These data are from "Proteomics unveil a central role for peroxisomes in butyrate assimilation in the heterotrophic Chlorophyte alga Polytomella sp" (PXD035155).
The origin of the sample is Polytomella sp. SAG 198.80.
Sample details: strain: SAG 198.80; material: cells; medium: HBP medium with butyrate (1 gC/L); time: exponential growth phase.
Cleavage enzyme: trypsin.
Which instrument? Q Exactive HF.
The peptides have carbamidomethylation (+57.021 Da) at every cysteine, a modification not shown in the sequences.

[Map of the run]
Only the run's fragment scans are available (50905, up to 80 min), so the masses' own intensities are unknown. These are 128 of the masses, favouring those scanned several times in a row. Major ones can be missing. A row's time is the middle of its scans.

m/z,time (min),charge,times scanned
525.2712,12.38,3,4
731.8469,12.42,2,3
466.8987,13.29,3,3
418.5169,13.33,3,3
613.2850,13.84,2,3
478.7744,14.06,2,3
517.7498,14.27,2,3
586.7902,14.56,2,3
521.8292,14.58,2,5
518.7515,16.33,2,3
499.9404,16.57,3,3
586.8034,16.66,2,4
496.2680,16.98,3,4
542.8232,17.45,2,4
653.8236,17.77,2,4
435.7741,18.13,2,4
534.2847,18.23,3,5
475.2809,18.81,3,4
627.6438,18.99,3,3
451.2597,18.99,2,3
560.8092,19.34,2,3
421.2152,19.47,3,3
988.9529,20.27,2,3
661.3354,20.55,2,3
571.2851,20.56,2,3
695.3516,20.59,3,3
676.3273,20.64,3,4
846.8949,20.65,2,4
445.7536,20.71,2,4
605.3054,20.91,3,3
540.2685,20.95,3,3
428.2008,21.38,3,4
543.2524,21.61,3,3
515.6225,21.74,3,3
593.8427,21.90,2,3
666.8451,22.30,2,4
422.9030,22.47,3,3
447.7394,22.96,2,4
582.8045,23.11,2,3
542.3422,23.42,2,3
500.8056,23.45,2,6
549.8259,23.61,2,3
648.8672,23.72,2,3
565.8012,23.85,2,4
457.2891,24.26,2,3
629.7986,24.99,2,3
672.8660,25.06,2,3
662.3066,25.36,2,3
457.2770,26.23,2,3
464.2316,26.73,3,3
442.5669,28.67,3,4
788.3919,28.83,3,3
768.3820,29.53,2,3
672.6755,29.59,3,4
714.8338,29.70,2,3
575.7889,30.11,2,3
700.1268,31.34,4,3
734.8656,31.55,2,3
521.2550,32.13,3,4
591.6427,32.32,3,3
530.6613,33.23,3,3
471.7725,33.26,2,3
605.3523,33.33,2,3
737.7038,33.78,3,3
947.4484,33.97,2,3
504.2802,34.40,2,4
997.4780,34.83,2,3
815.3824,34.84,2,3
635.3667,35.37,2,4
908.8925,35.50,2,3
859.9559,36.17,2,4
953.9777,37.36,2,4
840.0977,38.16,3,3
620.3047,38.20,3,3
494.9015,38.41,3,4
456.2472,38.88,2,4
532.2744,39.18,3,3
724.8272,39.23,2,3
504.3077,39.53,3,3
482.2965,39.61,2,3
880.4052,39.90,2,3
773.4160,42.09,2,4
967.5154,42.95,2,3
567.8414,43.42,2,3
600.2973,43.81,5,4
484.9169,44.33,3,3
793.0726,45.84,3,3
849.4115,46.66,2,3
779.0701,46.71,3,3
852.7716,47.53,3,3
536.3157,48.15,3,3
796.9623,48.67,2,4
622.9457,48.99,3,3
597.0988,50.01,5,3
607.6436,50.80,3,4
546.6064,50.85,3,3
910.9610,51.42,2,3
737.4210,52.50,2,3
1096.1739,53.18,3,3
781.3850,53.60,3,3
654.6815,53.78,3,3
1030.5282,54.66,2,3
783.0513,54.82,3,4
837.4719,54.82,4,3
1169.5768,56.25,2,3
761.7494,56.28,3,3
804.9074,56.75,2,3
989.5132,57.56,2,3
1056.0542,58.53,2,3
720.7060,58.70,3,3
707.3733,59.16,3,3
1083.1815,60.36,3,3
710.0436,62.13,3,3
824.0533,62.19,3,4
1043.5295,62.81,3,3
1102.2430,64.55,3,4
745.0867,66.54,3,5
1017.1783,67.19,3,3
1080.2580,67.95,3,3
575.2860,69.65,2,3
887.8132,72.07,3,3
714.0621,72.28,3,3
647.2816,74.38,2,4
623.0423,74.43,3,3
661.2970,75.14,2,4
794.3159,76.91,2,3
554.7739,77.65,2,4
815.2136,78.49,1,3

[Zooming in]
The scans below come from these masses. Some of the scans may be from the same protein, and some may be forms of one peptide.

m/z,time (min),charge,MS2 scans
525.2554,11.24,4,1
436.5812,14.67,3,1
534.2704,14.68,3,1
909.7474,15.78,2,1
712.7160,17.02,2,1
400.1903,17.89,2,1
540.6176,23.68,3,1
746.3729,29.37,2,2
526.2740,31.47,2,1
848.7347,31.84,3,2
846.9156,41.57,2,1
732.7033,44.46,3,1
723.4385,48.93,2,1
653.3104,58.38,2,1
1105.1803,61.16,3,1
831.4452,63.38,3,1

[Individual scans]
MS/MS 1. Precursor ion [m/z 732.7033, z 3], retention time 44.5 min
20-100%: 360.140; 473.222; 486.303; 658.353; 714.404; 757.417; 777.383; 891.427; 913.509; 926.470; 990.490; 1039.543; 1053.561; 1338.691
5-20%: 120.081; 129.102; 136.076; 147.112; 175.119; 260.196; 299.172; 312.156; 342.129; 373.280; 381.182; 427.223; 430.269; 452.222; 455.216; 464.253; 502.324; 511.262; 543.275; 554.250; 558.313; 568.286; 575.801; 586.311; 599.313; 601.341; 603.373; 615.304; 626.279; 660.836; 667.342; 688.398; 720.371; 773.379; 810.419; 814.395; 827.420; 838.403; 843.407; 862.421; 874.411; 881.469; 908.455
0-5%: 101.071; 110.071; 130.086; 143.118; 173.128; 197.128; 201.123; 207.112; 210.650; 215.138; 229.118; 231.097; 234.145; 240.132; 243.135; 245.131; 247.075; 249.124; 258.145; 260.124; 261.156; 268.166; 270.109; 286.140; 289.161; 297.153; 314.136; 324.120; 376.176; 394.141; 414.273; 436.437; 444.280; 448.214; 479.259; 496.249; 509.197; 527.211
Proposed peptides:
1) AVANETGAFFVVVNGPEIM[Oxidation]SK, 90%
Fragment annotation:
imm F: 120.081
y1-H2O+: 129.102
y1-NH3+: 130.086
a2+: 143.118
y1+: 147.112
y2+: 234.145
y5++: 312.156
y3+: 381.182
y4-CH4SO+: 430.269
y11-NH3++: 586.311
b7-NH3+: 626.279
y6+: 720.371
y7+: 777.383
b9-H2O+: 843.407
y8-NH3+: 874.411
y8+: 891.427
y9+: 990.490

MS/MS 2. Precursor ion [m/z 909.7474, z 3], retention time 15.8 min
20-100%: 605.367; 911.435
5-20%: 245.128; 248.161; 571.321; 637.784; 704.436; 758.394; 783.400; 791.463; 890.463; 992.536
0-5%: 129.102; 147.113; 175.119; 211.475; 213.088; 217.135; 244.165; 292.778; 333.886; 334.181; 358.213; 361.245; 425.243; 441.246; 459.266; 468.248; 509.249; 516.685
Proposed peptides:
1) KKAENPDSM[Oxidation]QEDDNDSNSVPFITK with an M+2 precursor, 85%
Fragment annotation:
b2++: 129.102
y1+: 147.113
int. PD: 213.088
int. PF-CO: 217.135
int. PF: 245.128
y2+: 248.161
int. PFI: 358.213
y3+: 361.245
b5+: 571.321
y5+: 605.367
b11++: 637.784
y6+: 704.436
b7+: 783.400
y7+: 791.463
y9+: 992.536

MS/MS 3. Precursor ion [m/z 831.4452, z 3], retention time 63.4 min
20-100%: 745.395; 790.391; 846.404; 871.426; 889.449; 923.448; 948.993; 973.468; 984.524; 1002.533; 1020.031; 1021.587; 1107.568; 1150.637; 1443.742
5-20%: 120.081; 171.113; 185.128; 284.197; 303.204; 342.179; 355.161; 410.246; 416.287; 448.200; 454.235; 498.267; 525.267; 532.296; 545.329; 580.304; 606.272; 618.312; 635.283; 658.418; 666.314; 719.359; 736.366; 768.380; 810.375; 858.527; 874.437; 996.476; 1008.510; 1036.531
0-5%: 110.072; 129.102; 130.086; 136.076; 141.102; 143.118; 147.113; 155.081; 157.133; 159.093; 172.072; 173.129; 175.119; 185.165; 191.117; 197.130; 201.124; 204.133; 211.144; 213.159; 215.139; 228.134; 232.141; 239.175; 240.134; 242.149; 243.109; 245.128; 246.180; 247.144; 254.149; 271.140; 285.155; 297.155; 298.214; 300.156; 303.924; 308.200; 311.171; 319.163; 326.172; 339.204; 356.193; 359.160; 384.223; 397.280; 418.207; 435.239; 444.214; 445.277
Proposed peptides:
1) EATHINSGLLALGNVIVALSAEDGK, 99%
Fragment annotation:
imm H: 110.072
y1-H2O+: 129.102
y1-NH3+: 130.086
y1+: 147.113
y2+: 204.133
int. ALG: 242.149
int. GNV: 271.140
int. GLL: 284.197
int. LGN: 285.155
y3+: 319.163
int. ALGN: 356.193
int. LGNV: 384.223
int. IVAL: 397.280
y4+: 448.200
y6+: 606.272
b6+: 666.314
y7+: 719.359
y8+: 790.391
b8+: 810.375
y9+: 889.449
b9+: 923.448
y10-H2O+: 984.524
y10+: 1002.533
b10+: 1036.531
b11+: 1107.568

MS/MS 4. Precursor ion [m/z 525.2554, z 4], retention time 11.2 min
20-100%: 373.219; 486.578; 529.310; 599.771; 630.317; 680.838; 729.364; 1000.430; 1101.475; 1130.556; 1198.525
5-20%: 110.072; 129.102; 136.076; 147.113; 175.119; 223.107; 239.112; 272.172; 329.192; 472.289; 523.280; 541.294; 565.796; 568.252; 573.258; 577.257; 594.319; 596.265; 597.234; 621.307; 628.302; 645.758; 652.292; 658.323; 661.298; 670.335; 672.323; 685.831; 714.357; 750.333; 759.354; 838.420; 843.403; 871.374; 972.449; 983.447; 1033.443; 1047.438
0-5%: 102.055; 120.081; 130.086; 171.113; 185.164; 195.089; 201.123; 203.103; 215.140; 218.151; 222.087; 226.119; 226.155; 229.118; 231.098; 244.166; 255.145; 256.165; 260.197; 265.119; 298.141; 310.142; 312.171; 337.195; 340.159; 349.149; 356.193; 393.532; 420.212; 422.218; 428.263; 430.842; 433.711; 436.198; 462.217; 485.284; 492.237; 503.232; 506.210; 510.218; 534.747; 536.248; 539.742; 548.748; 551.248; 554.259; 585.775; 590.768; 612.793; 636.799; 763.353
Proposed peptides:
1) THTM[Oxidation]SGGTGIHGVSETGVTPR, 90%
Fragment annotation:
imm E: 102.055
imm H: 110.072
y1+: 175.119
b2+: 239.112
y2-NH3+: 255.145
y2+: 272.172
a3+: 312.171
b3+: 340.159
y3-NH3+: 356.193
y3+: 373.219
y4+: 472.289
y5+: 529.310
b11-H2O++: 539.742
b11++: 548.748
b12-H2O++: 568.252
b12++: 577.257
b14-H2O++: 661.298

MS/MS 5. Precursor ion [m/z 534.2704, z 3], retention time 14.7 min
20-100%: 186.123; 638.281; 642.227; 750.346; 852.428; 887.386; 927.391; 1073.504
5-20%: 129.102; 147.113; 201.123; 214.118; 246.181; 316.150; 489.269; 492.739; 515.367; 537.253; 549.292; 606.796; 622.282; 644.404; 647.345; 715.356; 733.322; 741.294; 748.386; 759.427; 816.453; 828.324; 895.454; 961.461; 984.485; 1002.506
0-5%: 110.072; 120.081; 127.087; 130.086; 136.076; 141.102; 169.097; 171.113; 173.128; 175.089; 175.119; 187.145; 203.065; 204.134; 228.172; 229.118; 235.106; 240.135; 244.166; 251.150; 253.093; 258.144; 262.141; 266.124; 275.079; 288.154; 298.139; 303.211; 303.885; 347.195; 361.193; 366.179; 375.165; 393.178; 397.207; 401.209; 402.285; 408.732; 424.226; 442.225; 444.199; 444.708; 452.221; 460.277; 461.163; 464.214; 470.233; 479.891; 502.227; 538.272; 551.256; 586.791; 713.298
Proposed peptides:
1) LSDIVSVHQCTDVK, 99%
Fragment annotation:
imm H: 110.072
y1-H2O+: 129.102
y1-NH3+: 130.086
y1+: 147.113
a2+: 173.128
b2+: 201.123
y2-H2O+: 228.172
y2+: 246.181
a3+: 288.154
b3-H2O+: 298.139
b3+: 316.150
y7++: 444.199
int. SVHQ: 452.221
y9++: 537.253
y10++: 586.791
y5+: 622.282
y6-NH3+: 733.322
y6+: 750.346
y9+: 1073.504

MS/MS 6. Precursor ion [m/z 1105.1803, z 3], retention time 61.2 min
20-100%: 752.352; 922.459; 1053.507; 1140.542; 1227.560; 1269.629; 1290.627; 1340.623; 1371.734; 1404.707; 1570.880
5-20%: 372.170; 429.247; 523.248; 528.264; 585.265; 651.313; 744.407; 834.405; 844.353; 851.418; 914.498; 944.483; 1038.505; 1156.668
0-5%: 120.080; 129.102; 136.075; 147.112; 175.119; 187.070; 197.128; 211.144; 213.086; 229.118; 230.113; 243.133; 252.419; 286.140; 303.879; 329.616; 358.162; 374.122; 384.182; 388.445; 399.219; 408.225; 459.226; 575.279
Proposed peptides:
1) EKMDVIDLEDEEIDAEVLSSMAVTQDNFK, 90%
Fragment annotation:
imm F: 120.080
y1-H2O+: 129.102
y1+: 147.112
int. DA: 187.070
int. ID: 229.118
int. TQ: 230.113
int. LE: 243.133
int. DLE: 358.162
y3+: 408.225
int. MDVI: 459.226
y4+: 523.248
b9-H2O++: 528.264
b5-H2O+: 585.265
y5+: 651.313
y6+: 752.352
y7-NH3+: 834.405
y7+: 851.418
y8+: 922.459
b8+: 944.483
y9+: 1053.507
y10+: 1140.542
y11+: 1227.560

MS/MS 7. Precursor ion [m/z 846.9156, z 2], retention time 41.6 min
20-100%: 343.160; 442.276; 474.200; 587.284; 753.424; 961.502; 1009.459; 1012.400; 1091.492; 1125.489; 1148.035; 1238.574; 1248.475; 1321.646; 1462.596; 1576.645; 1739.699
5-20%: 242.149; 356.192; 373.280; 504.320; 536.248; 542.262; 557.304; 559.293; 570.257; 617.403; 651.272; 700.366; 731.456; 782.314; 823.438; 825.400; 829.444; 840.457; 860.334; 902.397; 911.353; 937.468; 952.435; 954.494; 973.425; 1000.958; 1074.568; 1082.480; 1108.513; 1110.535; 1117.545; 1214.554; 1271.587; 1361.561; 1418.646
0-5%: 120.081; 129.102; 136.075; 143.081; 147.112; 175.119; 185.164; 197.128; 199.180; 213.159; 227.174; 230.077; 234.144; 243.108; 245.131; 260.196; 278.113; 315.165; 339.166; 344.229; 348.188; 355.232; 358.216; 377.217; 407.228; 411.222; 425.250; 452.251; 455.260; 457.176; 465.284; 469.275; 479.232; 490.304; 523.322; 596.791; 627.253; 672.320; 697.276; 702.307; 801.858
Proposed peptides:
1) VLNQLLTEMDGMNSK, 99%
Fragment annotation:
y1-H2O+: 129.102
y1+: 147.112
a2+: 185.164
b2+: 213.159
y2+: 234.144
y3+: 348.188
b4+: 455.260
y5+: 536.248
y6+: 651.272
y7+: 782.314
y8+: 911.353
y9+: 1012.400
y10+: 1125.489
y11+: 1238.574

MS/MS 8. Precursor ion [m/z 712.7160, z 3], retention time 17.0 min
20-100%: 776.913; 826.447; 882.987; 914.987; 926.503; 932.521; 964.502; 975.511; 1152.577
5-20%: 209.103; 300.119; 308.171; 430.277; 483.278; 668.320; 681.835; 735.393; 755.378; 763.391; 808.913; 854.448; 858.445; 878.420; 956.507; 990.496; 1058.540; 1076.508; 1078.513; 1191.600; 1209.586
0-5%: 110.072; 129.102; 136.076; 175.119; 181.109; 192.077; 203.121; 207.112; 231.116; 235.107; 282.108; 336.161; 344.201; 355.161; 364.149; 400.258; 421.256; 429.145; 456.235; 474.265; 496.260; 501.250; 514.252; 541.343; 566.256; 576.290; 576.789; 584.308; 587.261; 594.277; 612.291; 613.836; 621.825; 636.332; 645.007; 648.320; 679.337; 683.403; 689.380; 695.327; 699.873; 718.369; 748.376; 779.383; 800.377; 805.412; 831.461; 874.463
Proposed peptides:
1) AHVIVM[Oxidation]AATNRPNSIDAALR, 99%
Fragment annotation:
imm H: 110.072
y1+: 175.119
a2+: 181.109
b2+: 209.103
b3+: 308.171
b4+: 421.256
y4+: 430.277
y11++: 613.836
y13++: 699.873
y14++: 735.393
y15-CH4SO++: 776.913
y15++: 808.913
y16-CH4SO++: 826.447
y16++: 858.445
y17-CH4SO++: 882.987
y17++: 914.987
y9+: 956.507

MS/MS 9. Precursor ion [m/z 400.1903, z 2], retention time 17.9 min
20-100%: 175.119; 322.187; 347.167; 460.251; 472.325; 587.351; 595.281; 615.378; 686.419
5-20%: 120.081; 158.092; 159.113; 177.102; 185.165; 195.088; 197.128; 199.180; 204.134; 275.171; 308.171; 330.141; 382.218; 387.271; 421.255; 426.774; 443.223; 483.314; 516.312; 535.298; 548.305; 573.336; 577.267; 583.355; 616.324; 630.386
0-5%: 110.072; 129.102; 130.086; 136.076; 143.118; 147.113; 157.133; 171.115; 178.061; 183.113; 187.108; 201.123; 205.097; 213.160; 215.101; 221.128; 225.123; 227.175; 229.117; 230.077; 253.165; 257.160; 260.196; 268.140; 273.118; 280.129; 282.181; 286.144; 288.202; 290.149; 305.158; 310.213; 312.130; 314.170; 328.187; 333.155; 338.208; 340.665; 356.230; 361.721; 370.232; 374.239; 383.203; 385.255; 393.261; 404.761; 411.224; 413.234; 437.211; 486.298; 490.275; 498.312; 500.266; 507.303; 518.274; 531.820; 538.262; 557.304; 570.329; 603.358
Proposed peptides:
1) GFGTDFR, 98%
Fragment annotation:
imm F: 120.081
y1-NH3+: 158.092
y1+: 175.119
a2+: 177.102
b2+: 205.097
y2-NH3+: 305.158
y2+: 322.187
y3+: 437.211
y4+: 538.262
y5-H2O+: 577.267
y5+: 595.281

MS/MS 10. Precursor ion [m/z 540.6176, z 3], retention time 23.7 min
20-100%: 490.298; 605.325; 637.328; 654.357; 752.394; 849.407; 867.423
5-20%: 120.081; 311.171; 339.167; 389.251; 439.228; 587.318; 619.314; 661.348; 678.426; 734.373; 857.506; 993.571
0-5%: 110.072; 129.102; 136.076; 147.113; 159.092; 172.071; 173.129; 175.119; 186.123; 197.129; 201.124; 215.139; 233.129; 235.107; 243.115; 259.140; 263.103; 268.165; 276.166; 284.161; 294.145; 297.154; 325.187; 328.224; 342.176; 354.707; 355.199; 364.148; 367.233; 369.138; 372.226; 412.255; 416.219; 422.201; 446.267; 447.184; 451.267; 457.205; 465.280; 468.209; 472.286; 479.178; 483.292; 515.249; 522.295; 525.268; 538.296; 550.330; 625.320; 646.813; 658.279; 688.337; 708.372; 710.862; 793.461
Proposed peptides:
1) KSPVAGNVDFDTLTR, 99%
Fragment annotation:
imm F: 120.081
int. GN: 172.071
y1+: 175.119
y3-H2O++: 186.123
int. PV: 197.129
int. TL: 215.139
int. DF-CO: 235.107
y2-NH3+: 259.140
int. DF: 263.103
int. PVA: 268.165
y2+: 276.166
int. SPV: 284.161
int. PVAG: 325.187
int. VAGN: 342.176
int. SPVA: 355.199
int. FDT: 364.148
y3-NH3+: 372.226
y3+: 389.251
b4+: 412.255
int. PVAGN: 439.228
b5-H2O+: 465.280
y4-H2O+: 472.286
int. DFDT: 479.178
b5+: 483.292
y4+: 490.298
int. PVAGNV: 538.296
y5-H2O+: 587.318
y5+: 605.325
b7-NH3+: 637.328
b7+: 654.357
y6+: 752.394
y7-H2O+: 849.407
y7+: 867.423
Likely co-fragmented peptide: TSGESYSLDKVIYR/3 at m/z 539.94, with y3+ 451.267, y5+ 678.426, y6+ 793.461, y8+ 993.571

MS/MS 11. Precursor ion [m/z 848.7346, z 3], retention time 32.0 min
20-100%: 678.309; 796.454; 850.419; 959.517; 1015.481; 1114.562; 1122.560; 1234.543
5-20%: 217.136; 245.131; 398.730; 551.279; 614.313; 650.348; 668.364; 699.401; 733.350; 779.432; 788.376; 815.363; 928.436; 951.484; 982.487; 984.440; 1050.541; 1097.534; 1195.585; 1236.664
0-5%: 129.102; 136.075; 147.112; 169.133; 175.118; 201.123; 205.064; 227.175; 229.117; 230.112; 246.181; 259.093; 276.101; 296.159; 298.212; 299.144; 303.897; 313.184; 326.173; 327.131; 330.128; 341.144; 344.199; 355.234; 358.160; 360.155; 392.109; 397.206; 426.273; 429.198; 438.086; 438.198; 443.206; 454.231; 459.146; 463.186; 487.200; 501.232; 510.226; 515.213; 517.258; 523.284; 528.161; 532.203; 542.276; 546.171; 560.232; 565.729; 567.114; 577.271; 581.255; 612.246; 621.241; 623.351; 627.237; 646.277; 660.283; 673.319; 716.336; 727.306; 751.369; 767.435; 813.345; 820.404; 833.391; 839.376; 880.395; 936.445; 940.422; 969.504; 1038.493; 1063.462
Proposed peptides:
1) LMVEEAINDDNSVVSLHPATM[Oxidation]DK, 90%
Fragment annotation:
y1-H2O+: 129.102
y1+: 147.112
a2+: 217.136
b2+: 245.131
int. EEA: 330.128
b3+: 344.199
int. VEE: 358.160
int. MVE: 360.155
int. VEEA: 429.198
int. NDDN: 459.146
y4+: 510.226
y5-CH4SO+: 517.258
int. PATM[Oxidation]D: 532.203
y5+: 581.255
y6-CH4SO+: 614.313
b6+: 673.319
y6+: 678.309
y7-CH4SO+: 751.369
y7+: 815.363
y17++: 936.445
y9-CH4SO+: 951.484
b18++: 982.487
b9+: 1015.481
y10-NH3+: 1097.534
y10+: 1114.562

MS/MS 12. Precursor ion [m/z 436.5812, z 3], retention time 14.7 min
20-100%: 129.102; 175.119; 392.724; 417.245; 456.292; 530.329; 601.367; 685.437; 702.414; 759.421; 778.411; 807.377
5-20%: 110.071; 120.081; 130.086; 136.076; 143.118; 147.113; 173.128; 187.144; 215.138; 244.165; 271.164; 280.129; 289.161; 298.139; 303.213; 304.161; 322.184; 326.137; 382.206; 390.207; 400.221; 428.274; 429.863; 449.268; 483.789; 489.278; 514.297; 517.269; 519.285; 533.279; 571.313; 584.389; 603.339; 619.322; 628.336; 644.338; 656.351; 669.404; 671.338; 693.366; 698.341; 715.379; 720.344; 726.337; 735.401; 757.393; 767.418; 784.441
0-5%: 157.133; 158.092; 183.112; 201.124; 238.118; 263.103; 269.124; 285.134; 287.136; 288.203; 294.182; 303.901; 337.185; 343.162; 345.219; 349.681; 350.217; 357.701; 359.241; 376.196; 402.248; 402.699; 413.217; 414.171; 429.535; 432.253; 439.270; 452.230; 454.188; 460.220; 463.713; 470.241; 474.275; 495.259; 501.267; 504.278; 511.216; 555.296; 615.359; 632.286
Proposed peptides:
1) KKDFSTAILER, 99%
Fragment annotation:
imm F: 120.081
b2++: 129.102
y1-NH3+: 158.092
y1+: 175.119
y2-NH3+: 287.136
y2+: 304.161
y3-NH3+: 400.221
y3+: 417.245
y9-H2O++: 517.269
y4+: 530.329
y5+: 601.367
y6+: 702.414
b7+: 778.411

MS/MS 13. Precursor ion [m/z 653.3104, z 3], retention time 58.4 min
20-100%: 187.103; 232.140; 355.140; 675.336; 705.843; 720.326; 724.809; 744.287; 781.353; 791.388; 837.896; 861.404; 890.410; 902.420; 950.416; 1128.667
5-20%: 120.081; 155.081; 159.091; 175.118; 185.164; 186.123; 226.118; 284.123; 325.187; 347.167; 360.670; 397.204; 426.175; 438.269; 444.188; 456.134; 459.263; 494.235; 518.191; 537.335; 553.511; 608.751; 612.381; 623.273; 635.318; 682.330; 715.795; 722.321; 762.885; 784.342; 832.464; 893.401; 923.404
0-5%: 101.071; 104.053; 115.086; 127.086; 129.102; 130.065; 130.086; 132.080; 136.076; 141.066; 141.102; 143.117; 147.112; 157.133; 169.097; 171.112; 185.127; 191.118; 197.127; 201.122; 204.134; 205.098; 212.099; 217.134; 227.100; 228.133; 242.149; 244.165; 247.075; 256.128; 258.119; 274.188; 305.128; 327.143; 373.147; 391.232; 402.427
Proposed peptides:
1) GPELLTMWFGESEANVR, carrying a sodium ion in place of a proton (+21.982 Da) at an undetermined site, 90%
Fragment annotation:
imm M: 104.053
imm F: 120.081
a2+: 127.086
b2+: 155.081
imm W: 159.091
y1+: 175.118
a3+: 256.128
y2+: 274.188
b3+: 284.123
b4+: 397.204
y4+: 459.263
y6+: 675.336
y12-H2O++: 715.795
y12++: 724.809
y13++: 781.353
y14++: 837.896
y15-H2O++: 893.401
y15++: 902.420

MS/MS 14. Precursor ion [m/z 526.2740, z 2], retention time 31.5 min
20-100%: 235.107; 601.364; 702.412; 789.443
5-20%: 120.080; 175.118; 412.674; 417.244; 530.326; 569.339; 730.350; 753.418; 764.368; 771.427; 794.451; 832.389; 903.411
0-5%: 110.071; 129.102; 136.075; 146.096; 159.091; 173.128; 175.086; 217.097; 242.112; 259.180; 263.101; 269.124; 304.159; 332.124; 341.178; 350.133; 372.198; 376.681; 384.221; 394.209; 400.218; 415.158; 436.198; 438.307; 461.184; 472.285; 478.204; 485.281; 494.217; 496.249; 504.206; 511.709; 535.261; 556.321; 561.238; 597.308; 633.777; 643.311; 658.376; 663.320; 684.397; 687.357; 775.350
Relative to scan 12, the neutral mass is about 256.19 Da lighter. Shared peaks include scan 12's y1+, y2+, y3+, y4+, y5+ and y6+.
Proposed peptides:
1) DFSTAILER, 99%
Fragment annotation:
imm F: 120.080
y1+: 175.118
a2+: 235.107
b2+: 263.101
y2+: 304.159
b3-H2O+: 332.124
b3+: 350.133
y3-NH3+: 400.218
y3+: 417.244
b5-H2O+: 504.206
y4+: 530.326
y5+: 601.364
y6-H2O+: 684.397
y6+: 702.412
y7-H2O+: 771.427
y7+: 789.443

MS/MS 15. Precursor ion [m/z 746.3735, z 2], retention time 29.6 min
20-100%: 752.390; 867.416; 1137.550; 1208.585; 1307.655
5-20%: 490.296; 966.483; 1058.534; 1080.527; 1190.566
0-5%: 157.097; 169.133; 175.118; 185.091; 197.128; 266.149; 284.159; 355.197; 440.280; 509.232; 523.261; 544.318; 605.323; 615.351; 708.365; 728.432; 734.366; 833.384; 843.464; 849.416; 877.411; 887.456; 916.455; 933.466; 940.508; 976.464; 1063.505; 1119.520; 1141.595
Against scan 10, the neutral mass is about 128.10 Da lighter. Recurring here: scan 10's y1+, y4+, y5+, y6+ and y7+. Shifted by that mass: that scan's b4+ to 284.159 (b3+ here), b5+ to 355.197 (b4+ here).
Proposed peptides:
1) SPVAGNVDFDTLTR, 99%
Fragment annotation:
a2+: 157.097
int. PV-CO: 169.133
y1+: 175.118
b2+: 185.091
int. PV: 197.128
b3-H2O+: 266.149
b3+: 284.159
b4+: 355.197
y4+: 490.296
b6-NH3+: 509.232
y5+: 605.323
y6+: 752.390
y7+: 867.416
y8+: 966.483
y9-NH3+: 1063.505
y9+: 1080.527
y10+: 1137.550
y11-H2O+: 1190.566
y11+: 1208.585
y12+: 1307.655

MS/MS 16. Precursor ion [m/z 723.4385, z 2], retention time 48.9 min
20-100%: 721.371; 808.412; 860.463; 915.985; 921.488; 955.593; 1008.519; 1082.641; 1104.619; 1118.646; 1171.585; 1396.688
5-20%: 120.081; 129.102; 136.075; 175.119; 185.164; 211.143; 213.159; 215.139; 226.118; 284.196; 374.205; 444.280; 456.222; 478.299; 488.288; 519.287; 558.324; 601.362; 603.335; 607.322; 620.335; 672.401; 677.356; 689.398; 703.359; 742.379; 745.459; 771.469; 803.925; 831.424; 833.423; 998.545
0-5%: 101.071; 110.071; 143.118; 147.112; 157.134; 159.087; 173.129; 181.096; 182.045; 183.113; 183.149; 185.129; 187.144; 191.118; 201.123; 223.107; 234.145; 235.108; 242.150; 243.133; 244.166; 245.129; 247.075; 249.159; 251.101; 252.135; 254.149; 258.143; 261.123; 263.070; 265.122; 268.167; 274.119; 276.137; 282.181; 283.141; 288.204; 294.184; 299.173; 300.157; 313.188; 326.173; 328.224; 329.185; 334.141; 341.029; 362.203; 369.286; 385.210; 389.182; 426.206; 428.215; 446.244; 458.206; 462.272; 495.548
Proposed peptides:
1) TLIYPLGSTIVLR, 90%
Fragment annotation:
imm Y: 136.075
y1+: 175.119
a2+: 187.144
b2+: 215.139
y2+: 288.204
b3+: 328.224
y9++: 478.299
y7+: 745.459
y9+: 955.593
y10+: 1118.646

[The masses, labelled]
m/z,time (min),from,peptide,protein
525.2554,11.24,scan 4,THTM[Oxidation]SGGTGIHGVSETGVTPR,Kinesin motor domain-containing protein (A0A7S0VKL0)
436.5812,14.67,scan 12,KKDFSTAILER,Cell division cycle protein 48 (A0A6U0V8L6)
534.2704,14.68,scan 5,LSDIVSVHQCTDVK,Cell division cycle protein 48 (A0A6U0V8L6)
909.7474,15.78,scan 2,KKAENPDSM[Oxidation]QEDDNDSNSVPFITK with an M+2 precursor,Cell division cycle protein 48 (A0A6U0V8L6)
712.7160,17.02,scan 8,AHVIVM[Oxidation]AATNRPNSIDAALR,Cell division cycle protein 48 (A0A6U0V8L6)
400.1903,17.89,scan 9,GFGTDFR,Cell division cycle protein 48 (A0A6U0V8L6)
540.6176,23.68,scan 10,KSPVAGNVDFDTLTR,Cell division cycle protein 48 (A0A6U0V8L6)
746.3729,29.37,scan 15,SPVAGNVDFDTLTR,Cell division cycle protein 48 (A0A6U0V8L6)
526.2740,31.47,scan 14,DFSTAILER,Cell division cycle protein 48 (A0A6U0V8L6)
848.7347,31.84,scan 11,LMVEEAINDDNSVVSLHPATM[Oxidation]DK,Cell division cycle protein 48 (A0A6U0V8L6)
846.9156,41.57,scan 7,VLNQLLTEMDGMNSK,Cell division cycle protein 48 (A0A6U0V8L6)
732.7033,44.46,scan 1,AVANETGAFFVVVNGPEIM[Oxidation]SK,Cell division cycle protein 48 (A0A6U0V8L6)
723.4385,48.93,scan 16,TLIYPLGSTIVLR,Cilia- and flagella-associated protein 52 (A0A7S0VJE7)
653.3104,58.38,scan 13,GPELLTMWFGESEANVR with a sodium ion in place of a proton (+21.982 Da) (unlocalised),Cell division cycle protein 48 (A0A6U0V8L6)
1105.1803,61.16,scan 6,EKMDVIDLEDEEIDAEVLSSMAVTQDNFK,Cell division cycle protein 48 (A0A6U0V8L6)
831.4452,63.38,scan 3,EATHINSGLLALGNVIVALSAEDGK,Kinesin motor domain-containing protein (A0A7S0VKL0)

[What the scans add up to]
- Scans 1, 2, 5, 6, 7, 8, 9, 10, 11, 12, 13, 14 and 15: 13 peptides of Cell division cycle protein 48 (PPAR00522_LOCUS7391, A0A6U0V8L6, Polytomella parva). These scans cover residues 12-22, 29-51, 99-112, 259-279, 341-360, 427-455, 546-562, 602-616, 665-679, 714-737 and 771-777 of its 827 residues.
- Scans 3 and 4: 2 peptides of Kinesin motor domain-containing protein (PPAR00522_LOCUS20136, A0A7S0VKL0, Polytomella parva). These scans cover residues 113-133 and 310-334 of its 664 residues.